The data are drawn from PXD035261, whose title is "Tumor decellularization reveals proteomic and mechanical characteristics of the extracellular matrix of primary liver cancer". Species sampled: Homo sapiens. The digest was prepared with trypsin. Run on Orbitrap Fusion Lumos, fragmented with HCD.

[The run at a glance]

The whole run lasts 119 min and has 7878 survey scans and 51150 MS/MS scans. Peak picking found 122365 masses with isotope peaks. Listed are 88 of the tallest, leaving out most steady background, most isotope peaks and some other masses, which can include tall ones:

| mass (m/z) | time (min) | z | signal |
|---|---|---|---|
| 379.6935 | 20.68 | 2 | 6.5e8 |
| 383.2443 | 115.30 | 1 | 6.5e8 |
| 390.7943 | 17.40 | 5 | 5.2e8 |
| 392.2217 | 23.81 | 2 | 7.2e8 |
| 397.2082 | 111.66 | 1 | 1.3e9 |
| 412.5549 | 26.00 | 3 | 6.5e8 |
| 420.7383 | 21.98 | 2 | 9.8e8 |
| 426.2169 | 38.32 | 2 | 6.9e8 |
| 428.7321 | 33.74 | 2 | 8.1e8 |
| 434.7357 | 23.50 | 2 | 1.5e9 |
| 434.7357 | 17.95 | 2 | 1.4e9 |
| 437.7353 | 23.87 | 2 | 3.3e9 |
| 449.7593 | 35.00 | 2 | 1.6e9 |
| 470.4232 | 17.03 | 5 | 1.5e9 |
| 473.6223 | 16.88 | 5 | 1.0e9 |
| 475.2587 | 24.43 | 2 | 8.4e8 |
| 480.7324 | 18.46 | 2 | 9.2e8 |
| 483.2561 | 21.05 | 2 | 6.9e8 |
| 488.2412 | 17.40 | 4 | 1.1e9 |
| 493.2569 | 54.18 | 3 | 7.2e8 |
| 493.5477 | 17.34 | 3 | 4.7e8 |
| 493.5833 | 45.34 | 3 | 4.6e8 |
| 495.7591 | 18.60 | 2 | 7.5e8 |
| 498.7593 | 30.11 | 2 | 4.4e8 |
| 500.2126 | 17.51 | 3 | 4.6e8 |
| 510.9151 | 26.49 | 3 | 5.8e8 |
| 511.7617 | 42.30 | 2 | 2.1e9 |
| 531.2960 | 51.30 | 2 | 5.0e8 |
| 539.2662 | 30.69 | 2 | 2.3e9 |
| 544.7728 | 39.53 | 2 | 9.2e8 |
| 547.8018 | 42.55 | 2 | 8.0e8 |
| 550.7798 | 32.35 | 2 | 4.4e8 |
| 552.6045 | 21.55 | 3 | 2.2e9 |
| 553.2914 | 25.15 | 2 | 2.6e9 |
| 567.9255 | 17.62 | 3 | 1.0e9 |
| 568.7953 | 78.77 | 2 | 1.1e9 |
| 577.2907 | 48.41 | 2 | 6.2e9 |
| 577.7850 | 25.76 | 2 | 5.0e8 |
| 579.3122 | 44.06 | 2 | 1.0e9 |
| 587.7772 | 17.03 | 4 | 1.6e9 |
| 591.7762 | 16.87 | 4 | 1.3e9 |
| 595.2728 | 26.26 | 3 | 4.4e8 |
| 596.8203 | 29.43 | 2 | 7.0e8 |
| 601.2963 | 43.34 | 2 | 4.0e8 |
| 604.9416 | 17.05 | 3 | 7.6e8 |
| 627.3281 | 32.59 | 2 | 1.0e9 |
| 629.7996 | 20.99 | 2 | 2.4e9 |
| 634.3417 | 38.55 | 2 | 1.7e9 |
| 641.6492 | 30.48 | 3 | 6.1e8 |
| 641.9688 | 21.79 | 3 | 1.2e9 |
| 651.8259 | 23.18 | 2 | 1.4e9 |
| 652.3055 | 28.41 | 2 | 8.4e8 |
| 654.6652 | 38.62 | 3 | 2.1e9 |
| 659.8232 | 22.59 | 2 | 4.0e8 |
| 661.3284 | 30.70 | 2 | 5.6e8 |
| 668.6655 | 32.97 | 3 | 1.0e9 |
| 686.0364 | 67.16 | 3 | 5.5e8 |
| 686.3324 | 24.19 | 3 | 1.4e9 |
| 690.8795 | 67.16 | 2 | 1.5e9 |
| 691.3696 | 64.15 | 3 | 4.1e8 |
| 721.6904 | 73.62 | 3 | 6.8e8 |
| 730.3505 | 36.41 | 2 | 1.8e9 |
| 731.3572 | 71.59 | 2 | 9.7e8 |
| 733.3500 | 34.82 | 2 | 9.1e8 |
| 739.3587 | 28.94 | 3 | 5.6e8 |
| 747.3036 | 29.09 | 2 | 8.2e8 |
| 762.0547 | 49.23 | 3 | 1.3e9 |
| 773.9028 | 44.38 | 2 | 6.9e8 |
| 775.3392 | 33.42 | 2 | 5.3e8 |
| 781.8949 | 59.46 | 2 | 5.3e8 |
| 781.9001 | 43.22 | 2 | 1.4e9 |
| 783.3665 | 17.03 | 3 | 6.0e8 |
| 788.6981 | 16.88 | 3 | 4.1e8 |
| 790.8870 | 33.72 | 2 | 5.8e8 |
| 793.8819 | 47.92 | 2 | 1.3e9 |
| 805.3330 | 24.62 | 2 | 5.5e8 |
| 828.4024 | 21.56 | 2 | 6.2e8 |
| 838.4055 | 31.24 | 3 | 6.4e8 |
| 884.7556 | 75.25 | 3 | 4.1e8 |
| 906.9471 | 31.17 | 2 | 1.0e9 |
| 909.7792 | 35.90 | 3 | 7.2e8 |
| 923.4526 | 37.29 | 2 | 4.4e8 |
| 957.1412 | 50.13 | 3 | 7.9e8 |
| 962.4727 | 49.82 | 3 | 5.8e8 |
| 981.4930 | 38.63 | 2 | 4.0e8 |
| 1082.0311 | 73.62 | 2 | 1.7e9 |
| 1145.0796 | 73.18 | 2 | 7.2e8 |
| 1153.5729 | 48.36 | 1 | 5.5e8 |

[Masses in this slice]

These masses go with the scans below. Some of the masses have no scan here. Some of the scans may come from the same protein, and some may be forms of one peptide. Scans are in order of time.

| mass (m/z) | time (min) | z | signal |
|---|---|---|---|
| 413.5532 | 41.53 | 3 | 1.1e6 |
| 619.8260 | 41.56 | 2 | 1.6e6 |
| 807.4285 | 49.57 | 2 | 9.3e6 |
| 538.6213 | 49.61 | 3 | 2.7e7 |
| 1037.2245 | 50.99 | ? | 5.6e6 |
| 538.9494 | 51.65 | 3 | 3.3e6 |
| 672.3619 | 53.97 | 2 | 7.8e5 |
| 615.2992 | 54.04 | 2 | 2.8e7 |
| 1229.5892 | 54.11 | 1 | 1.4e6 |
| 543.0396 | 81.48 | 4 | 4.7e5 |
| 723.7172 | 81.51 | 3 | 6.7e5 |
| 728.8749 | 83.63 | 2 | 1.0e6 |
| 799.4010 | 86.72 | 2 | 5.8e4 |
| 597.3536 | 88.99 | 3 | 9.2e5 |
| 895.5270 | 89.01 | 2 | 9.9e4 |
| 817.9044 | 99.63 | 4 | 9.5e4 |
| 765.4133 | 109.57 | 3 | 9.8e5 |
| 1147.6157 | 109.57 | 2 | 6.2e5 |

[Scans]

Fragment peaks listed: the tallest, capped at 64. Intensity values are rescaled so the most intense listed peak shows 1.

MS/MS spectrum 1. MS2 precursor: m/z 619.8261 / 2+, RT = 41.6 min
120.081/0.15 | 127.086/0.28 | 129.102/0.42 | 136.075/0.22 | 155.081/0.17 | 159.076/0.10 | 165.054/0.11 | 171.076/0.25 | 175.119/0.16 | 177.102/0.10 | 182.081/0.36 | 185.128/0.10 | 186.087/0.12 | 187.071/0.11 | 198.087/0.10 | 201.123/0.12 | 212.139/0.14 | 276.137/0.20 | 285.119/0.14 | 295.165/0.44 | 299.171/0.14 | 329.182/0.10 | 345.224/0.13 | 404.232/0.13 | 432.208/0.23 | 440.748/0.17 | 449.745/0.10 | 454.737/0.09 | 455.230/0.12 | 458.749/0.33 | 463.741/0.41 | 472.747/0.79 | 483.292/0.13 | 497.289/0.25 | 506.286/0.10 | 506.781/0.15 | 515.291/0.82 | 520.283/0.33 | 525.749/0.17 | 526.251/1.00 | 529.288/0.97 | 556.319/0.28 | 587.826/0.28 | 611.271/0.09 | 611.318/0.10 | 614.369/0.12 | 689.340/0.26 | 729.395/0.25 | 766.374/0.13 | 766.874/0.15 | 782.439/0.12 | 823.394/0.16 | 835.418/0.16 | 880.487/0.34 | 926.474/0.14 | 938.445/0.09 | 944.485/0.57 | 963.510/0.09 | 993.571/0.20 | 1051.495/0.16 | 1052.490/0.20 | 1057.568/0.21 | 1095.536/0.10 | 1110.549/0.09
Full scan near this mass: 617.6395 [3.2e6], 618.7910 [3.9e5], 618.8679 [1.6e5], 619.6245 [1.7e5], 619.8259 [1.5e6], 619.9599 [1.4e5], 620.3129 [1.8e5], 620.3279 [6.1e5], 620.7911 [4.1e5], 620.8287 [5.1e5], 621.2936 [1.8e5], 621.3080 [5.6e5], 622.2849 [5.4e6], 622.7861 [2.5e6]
Interpreted peaks: imm Y (136.075), y1+ (182.081), b2-CH4SO+ (212.139), b2+ (276.137), y2+ (295.165), b5-NH3++ (299.171), int GSAL (329.182), b3+ (404.232), b9-H2O++ (463.741), b9++ (472.747), b10-H2O++ (520.283), b10++ (529.288), precursor-CH4SO++ (587.826), b5+ (614.369), b6+ (729.395), y8+ (835.418), b9-CH4SO+ (880.487), b9-H2O+ (926.474), b9+ (944.485), y9+ (963.510), b10-CH4SO+ (993.571), b10+ (1057.568), y10+ (1110.549)
Interpretation: KM(ox)KPLDGSALY [very strong, 99%]

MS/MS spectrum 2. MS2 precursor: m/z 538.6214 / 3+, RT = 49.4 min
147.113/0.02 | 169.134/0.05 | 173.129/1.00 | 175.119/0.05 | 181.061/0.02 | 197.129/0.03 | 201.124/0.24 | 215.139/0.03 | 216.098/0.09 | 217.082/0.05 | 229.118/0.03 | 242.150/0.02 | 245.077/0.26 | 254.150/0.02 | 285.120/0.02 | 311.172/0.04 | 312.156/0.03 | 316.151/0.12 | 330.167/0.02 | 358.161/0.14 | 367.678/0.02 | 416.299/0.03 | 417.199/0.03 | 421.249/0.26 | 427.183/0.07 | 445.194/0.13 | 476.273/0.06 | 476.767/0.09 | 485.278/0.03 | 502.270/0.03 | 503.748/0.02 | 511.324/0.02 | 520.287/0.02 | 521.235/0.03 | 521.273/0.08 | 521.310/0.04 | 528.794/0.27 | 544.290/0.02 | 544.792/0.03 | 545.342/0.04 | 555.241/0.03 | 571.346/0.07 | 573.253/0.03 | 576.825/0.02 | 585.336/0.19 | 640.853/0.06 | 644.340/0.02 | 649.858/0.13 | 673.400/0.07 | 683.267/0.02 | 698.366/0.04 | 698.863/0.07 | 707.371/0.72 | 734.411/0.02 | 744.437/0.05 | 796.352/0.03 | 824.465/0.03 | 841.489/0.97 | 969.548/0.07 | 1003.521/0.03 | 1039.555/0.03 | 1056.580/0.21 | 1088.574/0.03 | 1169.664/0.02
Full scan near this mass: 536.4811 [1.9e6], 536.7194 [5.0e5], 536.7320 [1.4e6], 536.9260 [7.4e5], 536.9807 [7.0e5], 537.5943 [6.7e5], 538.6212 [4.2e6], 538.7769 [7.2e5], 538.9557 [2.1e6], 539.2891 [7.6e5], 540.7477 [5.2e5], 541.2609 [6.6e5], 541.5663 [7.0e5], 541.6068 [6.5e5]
Interpreted peaks: a2+ (173.129), y1+ (175.119), b2+ (201.124), int SQ (216.098), int DE-CO (217.082), int LD (229.118), int DE (245.077), int EIS-H2O (312.156), b3+ (316.151), int EIS (330.167), int LDE (358.161), y3+ (416.299), a4+ (417.199), y7++ (421.249), b4-H2O+ (427.183), b4+ (445.194), y8-H2O++ (476.273), y8-NH3++ (476.767), y8++ (485.278), y9++ (528.794), y4+ (545.342), y10-NH3++ (576.825), y10++ (585.336), y11-H2O++ (640.853), y11++ (649.858), y5+ (673.400), y12-H2O++ (698.366), y12-NH3++ (698.863), y12++ (707.371), y6+ (744.437), y7-NH3+ (824.465), y7+ (841.489), y8+ (969.548), y9-NH3+ (1039.555), y9+ (1056.580), y10+ (1169.664)
Interpretation: SLDEISQPAQELKR [very strong, 99%]

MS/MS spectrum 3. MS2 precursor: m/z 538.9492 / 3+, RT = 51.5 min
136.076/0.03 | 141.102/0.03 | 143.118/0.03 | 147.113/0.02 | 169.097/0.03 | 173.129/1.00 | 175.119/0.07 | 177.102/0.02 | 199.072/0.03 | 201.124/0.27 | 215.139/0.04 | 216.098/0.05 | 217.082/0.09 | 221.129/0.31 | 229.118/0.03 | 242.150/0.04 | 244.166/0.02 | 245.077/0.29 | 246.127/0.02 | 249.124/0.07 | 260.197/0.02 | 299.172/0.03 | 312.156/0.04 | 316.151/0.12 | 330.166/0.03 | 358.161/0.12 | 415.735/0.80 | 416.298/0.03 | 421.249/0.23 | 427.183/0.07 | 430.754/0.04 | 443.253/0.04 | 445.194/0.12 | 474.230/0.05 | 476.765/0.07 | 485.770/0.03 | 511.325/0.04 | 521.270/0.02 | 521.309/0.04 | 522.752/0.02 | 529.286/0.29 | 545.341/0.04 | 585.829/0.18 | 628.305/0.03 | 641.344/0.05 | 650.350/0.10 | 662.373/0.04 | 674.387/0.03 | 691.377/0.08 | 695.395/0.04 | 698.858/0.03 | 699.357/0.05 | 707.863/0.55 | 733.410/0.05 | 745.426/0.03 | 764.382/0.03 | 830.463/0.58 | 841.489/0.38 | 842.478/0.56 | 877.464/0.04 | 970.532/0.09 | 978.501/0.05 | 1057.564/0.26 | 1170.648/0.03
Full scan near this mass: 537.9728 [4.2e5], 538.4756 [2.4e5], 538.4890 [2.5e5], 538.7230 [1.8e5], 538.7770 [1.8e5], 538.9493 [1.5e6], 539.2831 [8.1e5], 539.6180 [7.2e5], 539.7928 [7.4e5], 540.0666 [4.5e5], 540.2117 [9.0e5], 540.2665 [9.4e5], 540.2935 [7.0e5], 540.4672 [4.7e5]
Relative to scan 2, this peptide measures about 0.98 Da heavier. The peaks in common include that scan's b2+, b3+, b4+, y1+, y3+, y4+, y7+ and y7++. Moved by the same mass, divided by the ion's charge: scan 2's y8+ to 970.532, y8++ to 485.770, y9+ to 1057.564, y9++ to 529.286, y10+ to 1170.648.
Interpreted peaks: int PA-CO (141.102), int PA (169.097), a2+ (173.129), y1+ (175.119), int SQ(deam)-H2O (199.072), b2+ (201.124), int SQ(deam) (217.082), int LD (229.118), int DE (245.077), int EIS-H2O (312.156), b3+ (316.151), int EIS (330.166), int LDE (358.161), y3+ (416.298), y7++ (421.249), b4-H2O+ (427.183), b4+ (445.194), y8-H2O++ (476.765), y8++ (485.770), y9++ (529.286), y4+ (545.341), y10++ (585.829), y11-H2O++ (641.344), y11++ (650.350), y12-H2O++ (698.858), y12-NH3++ (699.357), y12++ (707.863), y7+ (841.489), y8+ (970.532), y9+ (1057.564), y10+ (1170.648)
Interpretation: SLDEISQ(deam)PAQELKR [weak, 50%]; else SLDEISQPAQ(deam)ELKR [weak, 50%]
Positional isomers that this scan does not fully resolve.

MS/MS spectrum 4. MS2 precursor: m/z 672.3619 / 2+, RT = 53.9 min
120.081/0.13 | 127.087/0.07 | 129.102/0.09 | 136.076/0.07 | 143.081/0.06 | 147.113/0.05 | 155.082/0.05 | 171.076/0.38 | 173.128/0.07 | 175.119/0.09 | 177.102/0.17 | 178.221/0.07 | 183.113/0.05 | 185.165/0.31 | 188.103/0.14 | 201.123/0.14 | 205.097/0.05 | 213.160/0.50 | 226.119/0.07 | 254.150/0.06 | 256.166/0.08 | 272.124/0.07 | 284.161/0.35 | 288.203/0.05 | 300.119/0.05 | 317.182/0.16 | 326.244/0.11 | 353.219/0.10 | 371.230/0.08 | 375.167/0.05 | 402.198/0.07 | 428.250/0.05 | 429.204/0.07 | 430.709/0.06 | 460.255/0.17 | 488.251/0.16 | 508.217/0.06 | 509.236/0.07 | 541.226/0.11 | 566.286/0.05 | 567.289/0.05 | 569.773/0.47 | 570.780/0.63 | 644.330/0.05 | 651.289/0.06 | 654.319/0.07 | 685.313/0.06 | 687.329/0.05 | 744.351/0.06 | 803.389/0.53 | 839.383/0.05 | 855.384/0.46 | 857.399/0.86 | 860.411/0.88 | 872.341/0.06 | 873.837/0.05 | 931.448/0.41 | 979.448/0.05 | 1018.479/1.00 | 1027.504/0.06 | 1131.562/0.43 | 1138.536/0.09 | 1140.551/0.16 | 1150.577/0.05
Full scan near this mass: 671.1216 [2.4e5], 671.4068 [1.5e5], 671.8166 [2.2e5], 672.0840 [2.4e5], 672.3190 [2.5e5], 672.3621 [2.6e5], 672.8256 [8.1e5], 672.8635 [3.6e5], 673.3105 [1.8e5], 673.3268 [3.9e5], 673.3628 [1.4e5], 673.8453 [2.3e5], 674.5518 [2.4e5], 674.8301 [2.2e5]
Interpreted peaks: y1+ (175.119), a2+ (185.165), b2+ (213.160), int AGP (226.119), int PSS (272.124), y2+ (288.203), b3+ (326.244), y7++ (402.198), y8++ (430.709), y11++ (566.286), y7+ (803.389), y8+ (860.411), y9+ (931.448), y10+ (1018.479), y11+ (1131.562)
Interpretation: VLISAGPSSDEIR [very strong, 99%]

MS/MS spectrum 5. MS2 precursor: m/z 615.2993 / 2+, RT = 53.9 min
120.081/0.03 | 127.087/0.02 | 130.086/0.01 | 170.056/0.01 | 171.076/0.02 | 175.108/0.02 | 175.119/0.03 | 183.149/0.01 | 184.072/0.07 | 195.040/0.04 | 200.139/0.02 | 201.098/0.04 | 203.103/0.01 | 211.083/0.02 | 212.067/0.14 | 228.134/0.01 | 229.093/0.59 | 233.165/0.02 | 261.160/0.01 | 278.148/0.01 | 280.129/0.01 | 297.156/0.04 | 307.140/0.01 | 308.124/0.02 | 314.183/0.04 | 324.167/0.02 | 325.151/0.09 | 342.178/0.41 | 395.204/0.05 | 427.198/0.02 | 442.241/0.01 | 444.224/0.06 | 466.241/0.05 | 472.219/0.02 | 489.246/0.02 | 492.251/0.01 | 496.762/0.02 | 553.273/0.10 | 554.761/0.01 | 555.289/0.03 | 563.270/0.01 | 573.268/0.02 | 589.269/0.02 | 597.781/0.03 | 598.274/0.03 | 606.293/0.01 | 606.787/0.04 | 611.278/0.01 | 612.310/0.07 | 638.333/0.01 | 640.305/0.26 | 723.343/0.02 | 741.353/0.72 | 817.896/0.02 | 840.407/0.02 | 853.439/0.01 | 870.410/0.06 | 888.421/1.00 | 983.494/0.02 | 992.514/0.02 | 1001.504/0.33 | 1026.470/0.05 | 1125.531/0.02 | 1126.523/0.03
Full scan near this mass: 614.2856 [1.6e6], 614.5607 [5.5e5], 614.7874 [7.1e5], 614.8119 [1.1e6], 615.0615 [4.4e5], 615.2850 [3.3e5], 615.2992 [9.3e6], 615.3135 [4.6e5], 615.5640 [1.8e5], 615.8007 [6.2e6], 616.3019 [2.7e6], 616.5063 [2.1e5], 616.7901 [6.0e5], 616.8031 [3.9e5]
Interpreted peaks: imm F (120.081), y1+ (175.119), int NL-CO (200.139), a2+ (201.098), b2-H2O+ (211.083), b2-NH3+ (212.067), int NL (228.134), b2+ (229.093), int LF-CO (233.165), int LF (261.160), a3+ (314.183), b3-H2O+ (324.167), b3-NH3+ (325.151), b3+ (342.178), y3+ (395.204), y4+ (466.241), b4-NH3+ (472.219), b4+ (489.246), y9-H2O++ (492.251), y5+ (553.273), b5-NH3+ (573.268), precursor-H2O++ (606.293), precursor-NH3++ (606.787), y6+ (640.305), y7-H2O+ (723.343), y7+ (741.353), y8-H2O+ (870.410), y8+ (888.421), y9-H2O+ (983.494), y9+ (1001.504)
Interpretation: NNLFTSSAGYR [very strong, 99%]

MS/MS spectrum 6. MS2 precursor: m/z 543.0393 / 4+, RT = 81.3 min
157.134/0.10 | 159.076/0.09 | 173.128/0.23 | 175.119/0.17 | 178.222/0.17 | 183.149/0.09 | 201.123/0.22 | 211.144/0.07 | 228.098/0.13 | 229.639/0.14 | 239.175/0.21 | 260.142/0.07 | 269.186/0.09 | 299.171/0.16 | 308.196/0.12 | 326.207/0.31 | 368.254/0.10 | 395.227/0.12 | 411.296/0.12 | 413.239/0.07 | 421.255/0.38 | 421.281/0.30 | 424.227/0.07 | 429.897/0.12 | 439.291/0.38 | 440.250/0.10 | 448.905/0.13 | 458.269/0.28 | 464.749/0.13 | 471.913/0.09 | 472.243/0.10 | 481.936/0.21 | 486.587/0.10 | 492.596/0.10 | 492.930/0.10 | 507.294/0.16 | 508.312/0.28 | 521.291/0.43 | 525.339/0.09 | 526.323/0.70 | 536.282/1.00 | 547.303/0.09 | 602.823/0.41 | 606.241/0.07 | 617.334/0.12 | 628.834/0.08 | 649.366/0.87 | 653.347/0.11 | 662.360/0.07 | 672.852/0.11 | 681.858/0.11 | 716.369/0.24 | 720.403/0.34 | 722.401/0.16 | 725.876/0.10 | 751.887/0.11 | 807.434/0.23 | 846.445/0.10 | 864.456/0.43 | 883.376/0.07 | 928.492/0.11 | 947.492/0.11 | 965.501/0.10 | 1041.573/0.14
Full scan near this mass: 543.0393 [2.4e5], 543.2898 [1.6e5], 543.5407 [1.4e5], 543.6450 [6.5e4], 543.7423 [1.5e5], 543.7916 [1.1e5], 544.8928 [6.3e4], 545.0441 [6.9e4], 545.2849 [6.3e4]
Interpreted peaks: int SA (159.076), y1+ (175.119), int PL-CO (183.149), int PL (211.144), b2+ (260.142), y3+ (421.255), b9++ (464.749), b10++ (521.291), y4+ (536.282), b11++ (602.823), y5+ (649.366), b12++ (653.347), b13-H2O++ (672.852), b13++ (681.858), b14-H2O++ (716.369), y6+ (720.403), b15-H2O++ (751.887), y7+ (807.434), y8-H2O+ (846.445), y8+ (864.456), b9+ (928.492), y9-H2O+ (947.492), y9+ (965.501), b10+ (1041.573)
Interpretation: KMKPLDGSALYTGSALDFVR [very strong, 99%]

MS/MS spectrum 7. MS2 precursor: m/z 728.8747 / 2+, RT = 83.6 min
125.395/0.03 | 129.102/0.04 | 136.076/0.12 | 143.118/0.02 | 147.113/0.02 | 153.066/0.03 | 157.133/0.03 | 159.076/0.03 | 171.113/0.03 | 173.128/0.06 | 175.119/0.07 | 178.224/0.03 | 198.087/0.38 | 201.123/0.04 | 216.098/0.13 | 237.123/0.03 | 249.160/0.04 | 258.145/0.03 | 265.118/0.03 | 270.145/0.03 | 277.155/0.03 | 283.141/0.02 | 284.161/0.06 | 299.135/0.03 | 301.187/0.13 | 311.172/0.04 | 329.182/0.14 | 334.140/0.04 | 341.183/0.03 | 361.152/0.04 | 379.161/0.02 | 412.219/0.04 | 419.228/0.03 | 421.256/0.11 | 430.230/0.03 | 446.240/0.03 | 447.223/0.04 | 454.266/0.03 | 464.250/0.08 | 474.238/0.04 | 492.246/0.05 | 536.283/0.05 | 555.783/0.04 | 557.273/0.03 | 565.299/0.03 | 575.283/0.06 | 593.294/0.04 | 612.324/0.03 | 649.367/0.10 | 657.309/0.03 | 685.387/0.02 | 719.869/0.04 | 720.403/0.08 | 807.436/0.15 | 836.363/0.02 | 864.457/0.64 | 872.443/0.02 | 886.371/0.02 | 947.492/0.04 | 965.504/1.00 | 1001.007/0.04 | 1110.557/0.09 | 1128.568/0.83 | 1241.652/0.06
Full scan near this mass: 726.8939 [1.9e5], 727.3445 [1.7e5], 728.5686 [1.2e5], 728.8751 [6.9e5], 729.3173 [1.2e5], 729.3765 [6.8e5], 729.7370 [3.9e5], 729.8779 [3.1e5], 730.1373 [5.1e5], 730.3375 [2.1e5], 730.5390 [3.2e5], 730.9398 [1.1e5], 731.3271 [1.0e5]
Against scan 6, the neutral mass is about 712.39 Da lighter. The peaks in common include scan 6's y1+, y3+, y4+, y5+, y6+, y7+, y8+ and y9+. Moved by the same mass: that scan's b9+ to 216.098 (b3+ here), b10+ to 329.182 (b4+ here).
Interpreted peaks: imm Y (136.076), int SA (159.076), y1+ (175.119), b3-H2O+ (198.087), b3+ (216.098), int YT-CO (237.123), int LY-CO (249.160), int YT (265.118), int LY (277.155), a4+ (301.187), b4-H2O+ (311.172), b4+ (329.182), y3+ (421.256), int ALDF (447.223), a5+ (464.250), b5-H2O+ (474.238), b5+ (492.246), y4+ (536.283), y10-H2O++ (555.783), a6+ (565.299), b6-H2O+ (575.283), b6+ (593.294), y11-H2O++ (612.324), y5+ (649.367), precursor-H2O++ (719.869), y6+ (720.403), y7+ (807.436), y8+ (864.457), y9-H2O+ (947.492), y9+ (965.504), y10-H2O+ (1110.557), y10+ (1128.568), y11+ (1241.652)
Interpretation: GSALYTGSALDFVR [very strong, 99%]

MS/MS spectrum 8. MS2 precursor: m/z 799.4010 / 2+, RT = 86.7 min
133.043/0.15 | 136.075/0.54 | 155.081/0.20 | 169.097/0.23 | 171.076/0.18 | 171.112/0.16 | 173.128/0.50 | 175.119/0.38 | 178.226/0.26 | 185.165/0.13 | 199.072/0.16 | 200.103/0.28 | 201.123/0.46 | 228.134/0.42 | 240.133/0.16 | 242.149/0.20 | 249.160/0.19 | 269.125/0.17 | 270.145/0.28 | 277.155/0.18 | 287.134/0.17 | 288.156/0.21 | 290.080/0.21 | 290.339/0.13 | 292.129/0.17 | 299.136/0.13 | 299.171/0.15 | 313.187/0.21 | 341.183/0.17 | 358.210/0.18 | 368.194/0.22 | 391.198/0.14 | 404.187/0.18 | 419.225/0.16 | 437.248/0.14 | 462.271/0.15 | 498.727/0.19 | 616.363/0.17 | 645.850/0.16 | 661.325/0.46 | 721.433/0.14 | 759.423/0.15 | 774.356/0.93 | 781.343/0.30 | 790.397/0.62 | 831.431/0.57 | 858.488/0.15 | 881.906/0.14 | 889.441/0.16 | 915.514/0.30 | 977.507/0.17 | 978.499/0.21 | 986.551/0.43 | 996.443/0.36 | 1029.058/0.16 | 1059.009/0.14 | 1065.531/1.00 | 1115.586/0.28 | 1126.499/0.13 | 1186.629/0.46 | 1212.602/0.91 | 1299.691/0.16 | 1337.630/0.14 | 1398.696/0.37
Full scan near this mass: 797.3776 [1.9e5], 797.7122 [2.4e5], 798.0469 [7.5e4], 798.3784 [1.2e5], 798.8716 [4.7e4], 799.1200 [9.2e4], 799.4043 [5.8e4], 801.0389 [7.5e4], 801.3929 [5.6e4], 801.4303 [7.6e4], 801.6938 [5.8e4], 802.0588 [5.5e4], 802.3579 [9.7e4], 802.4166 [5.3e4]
Interpreted peaks: y1+ (175.119), b2+ (200.103), int GLG (228.134), int LGA (242.149), b3-H2O+ (269.125), b3+ (287.134), int SFG (292.129), int GLGA (299.171), b4-H2O+ (368.194), y7+ (661.325), precursor-H2O++ (790.397), y9+ (831.431), y10+ (978.499), b11+ (1065.531), y12+ (1212.602), y14+ (1398.696)
Interpretation: QASVFSFGLGAQ(deam)AASR [strong, 85%]; else none of these [very weak, 15%]

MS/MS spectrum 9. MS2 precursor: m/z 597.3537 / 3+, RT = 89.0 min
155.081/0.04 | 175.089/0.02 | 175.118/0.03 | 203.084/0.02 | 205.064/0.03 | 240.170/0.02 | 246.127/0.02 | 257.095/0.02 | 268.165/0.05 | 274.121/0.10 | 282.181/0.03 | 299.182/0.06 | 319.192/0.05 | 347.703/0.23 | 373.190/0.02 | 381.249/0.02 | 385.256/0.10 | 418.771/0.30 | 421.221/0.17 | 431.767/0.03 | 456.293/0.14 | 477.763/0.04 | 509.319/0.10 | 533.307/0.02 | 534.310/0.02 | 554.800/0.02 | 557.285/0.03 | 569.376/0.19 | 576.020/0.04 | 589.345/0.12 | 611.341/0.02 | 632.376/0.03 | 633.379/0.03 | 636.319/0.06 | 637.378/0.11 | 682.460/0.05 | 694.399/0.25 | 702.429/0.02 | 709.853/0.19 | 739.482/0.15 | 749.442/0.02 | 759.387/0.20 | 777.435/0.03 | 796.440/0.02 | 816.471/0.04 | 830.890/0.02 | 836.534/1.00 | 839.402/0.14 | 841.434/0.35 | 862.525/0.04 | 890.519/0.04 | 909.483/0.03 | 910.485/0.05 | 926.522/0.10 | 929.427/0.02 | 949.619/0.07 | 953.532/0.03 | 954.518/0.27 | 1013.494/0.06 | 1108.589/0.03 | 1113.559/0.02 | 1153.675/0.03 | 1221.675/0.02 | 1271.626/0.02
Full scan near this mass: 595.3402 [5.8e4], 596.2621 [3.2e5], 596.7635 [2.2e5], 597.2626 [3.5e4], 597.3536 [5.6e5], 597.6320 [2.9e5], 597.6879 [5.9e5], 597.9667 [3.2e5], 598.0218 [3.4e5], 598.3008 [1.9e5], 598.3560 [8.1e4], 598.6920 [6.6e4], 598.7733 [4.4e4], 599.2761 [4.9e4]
Interpreted peaks: int PG (155.081), y1+ (175.118), int GM(ox) (205.064), int LPG (268.165), int APL (282.181), b3+ (299.182), b6++ (319.192), b7++ (347.703), int LPGL (381.249), y3+ (385.256), y8++ (418.771), b8++ (421.221), y4+ (456.293), b9++ (477.763), b5+ (509.319), b11++ (554.800), y5+ (569.376), precursor-CH4SO+++ (576.020), b12++ (611.341), b6+ (637.378), y6+ (682.460), b7+ (694.399), y7+ (739.482), b8-CH4SO+ (777.435), y8+ (836.534), b8+ (841.434), b9-CH4SO+ (890.519), a9+ (926.522), y9+ (949.619), b9+ (954.518), b11+ (1108.589), y11+ (1153.675), b12+ (1221.675)
Interpretation: RAAPLQGM(ox)LPGLLAPLR [very strong, 99%]

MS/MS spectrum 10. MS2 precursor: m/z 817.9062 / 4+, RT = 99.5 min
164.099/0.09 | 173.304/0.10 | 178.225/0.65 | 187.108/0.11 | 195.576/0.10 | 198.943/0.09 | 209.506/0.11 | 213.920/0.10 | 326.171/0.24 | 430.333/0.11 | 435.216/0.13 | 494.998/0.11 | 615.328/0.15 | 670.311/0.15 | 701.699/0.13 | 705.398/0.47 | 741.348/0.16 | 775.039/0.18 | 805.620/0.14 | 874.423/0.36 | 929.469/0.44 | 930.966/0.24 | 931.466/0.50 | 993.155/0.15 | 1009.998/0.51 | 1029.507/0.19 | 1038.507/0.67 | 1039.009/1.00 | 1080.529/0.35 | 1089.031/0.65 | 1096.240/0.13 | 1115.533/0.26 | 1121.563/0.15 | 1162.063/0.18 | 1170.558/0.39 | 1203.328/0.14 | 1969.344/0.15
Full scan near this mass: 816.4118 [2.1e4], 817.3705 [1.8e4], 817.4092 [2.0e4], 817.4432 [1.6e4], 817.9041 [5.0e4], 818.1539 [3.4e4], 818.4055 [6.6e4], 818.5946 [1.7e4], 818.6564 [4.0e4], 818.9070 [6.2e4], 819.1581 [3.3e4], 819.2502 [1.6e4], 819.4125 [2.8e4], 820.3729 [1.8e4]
Interpreted peaks: int PLD (326.171), y7+ (741.348), y15++ (874.423), b9+ (929.469), y16++ (930.966), y16++ isotope (931.466), y18++ (1009.998), y19-H2O++ (1029.507), y19++ (1038.507), y19++ isotope (1039.009), y20-NH3++ (1080.529), y20++ (1089.031), y10+ (1115.533), y21-NH3++ (1162.063), y21++ (1170.558)
Interpretation: M(ox)KPLDGSALYTGSALDFVRN(deam)NLFTSSAGYR [weak, 50%]; else M(ox)KPLDGSALYTGSALDFVRNN(deam)LFTSSAGYR [very weak, 20%]; else MKP(ox)LDGSALYTGSALDFVRN(deam)NLFTSSAGYR [very weak, 20%]; else none of these [very weak, 10%]
Positional isomers that this scan does not fully resolve.

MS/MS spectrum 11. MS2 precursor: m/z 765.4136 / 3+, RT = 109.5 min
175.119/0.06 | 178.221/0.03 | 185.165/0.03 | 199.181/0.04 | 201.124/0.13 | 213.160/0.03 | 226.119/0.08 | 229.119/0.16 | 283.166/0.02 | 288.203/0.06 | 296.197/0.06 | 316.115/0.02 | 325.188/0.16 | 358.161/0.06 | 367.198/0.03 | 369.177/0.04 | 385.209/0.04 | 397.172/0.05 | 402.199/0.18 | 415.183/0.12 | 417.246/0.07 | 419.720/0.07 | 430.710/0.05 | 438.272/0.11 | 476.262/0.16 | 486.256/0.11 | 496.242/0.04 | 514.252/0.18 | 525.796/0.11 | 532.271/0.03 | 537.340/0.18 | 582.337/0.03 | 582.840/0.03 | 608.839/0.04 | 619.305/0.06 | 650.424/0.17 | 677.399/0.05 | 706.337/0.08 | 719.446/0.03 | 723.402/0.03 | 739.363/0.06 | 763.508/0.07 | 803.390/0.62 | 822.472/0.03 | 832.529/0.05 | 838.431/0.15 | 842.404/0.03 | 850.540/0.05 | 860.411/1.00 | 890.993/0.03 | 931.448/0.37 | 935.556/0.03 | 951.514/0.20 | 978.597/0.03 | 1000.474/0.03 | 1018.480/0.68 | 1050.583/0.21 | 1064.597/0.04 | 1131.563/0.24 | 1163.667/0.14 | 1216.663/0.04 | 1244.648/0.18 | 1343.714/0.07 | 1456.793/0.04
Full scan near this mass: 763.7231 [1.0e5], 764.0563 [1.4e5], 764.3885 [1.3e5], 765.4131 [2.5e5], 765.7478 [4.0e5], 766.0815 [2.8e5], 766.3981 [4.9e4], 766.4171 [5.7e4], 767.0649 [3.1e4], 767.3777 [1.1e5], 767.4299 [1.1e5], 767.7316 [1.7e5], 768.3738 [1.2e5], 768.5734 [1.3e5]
Against scan 4, this peptide measures about 950.51 Da heavier. Recurring here: that scan's y2+, y7+, y7++, y8+, y8++, y9+, y10+ and y11+. Shifted by that mass: that scan's b2+ to 1163.667 (b11+ here).
Interpreted peaks: y1+ (175.119), int VL-CO (185.165), a2+ (201.124), int VL (213.160), int PQ (226.119), b2+ (229.119), y2+ (288.203), int EEG (316.115), int VPQ (325.188), b3+ (358.161), b4-H2O+ (397.172), y7++ (402.199), b4+ (415.183), y3+ (417.246), y8++ (430.710), int PQVL (438.272), a5+ (486.256), b5-H2O+ (496.242), b5+ (514.252), y4+ (532.271), int PQVLV (537.340), y5+ (619.305), int PQVLVL (650.424), y6+ (706.337), b7+ (739.363), y7+ (803.390), b8+ (838.431), y8-H2O+ (842.404), y8+ (860.411), y17++ (890.993), y9+ (931.448), b9+ (951.514), y10-H2O+ (1000.474), y10+ (1018.480), b10+ (1050.583), y11+ (1131.563), b11+ (1163.667), y12+ (1244.648), y13+ (1343.714), y14+ (1456.793)
Interpretation: VEEGVPQVLVLISAGPSSDEIR [very strong, 99%]

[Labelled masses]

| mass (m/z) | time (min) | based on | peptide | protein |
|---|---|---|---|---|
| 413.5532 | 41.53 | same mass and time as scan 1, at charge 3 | KM(ox)KPLDGSALY | COL6A3 |
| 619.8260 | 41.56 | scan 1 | KM(ox)KPLDGSALY | COL6A3 |
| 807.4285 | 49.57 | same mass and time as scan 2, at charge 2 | SLDEISQPAQELKR | COL6A3 |
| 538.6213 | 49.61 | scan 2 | SLDEISQPAQELKR | COL6A3 |
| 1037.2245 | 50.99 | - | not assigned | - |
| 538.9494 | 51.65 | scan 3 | SLDEISQ(deam)PAQELKR (site uncertain) | COL6A3 |
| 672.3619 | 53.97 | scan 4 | VLISAGPSSDEIR | COL6A3 |
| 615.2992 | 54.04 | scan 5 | NNLFTSSAGYR | COL6A3 |
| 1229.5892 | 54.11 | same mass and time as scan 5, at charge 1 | NNLFTSSAGYR | COL6A3 |
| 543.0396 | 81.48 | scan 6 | KMKPLDGSALYTGSALDFVR | COL6A3 |
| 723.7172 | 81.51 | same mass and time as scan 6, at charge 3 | KMKPLDGSALYTGSALDFVR | COL6A3 |
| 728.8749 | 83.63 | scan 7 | GSALYTGSALDFVR | COL6A3 |
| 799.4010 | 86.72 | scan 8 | QASVFSFGLGAQ(deam)AASR | COL6A3 |
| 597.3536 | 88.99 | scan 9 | RAAPLQGM(ox)LPGLLAPLR | COL6A3 |
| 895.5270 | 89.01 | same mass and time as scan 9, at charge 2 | RAAPLQGM(ox)LPGLLAPLR | COL6A3 |
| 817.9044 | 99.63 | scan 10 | M(ox)KPLDGSALYTGSALDFVRN(deam)NLFTSSAGYR (site uncertain) | COL6A3 |
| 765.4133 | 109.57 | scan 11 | VEEGVPQVLVLISAGPSSDEIR | COL6A3 |
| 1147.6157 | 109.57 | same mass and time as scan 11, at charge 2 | VEEGVPQVLVLISAGPSSDEIR | COL6A3 |

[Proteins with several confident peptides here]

- Scans 1, 2, 3, 4, 5, 6, 7, 8, 9, 10 and 11: 10 peptides of Collagen alpha-3(VI) chain (COL6A3, P12111). These scans cover residues 342-363, 371-386, 514-544, 561-574 and 609-625 of its 3177 residues.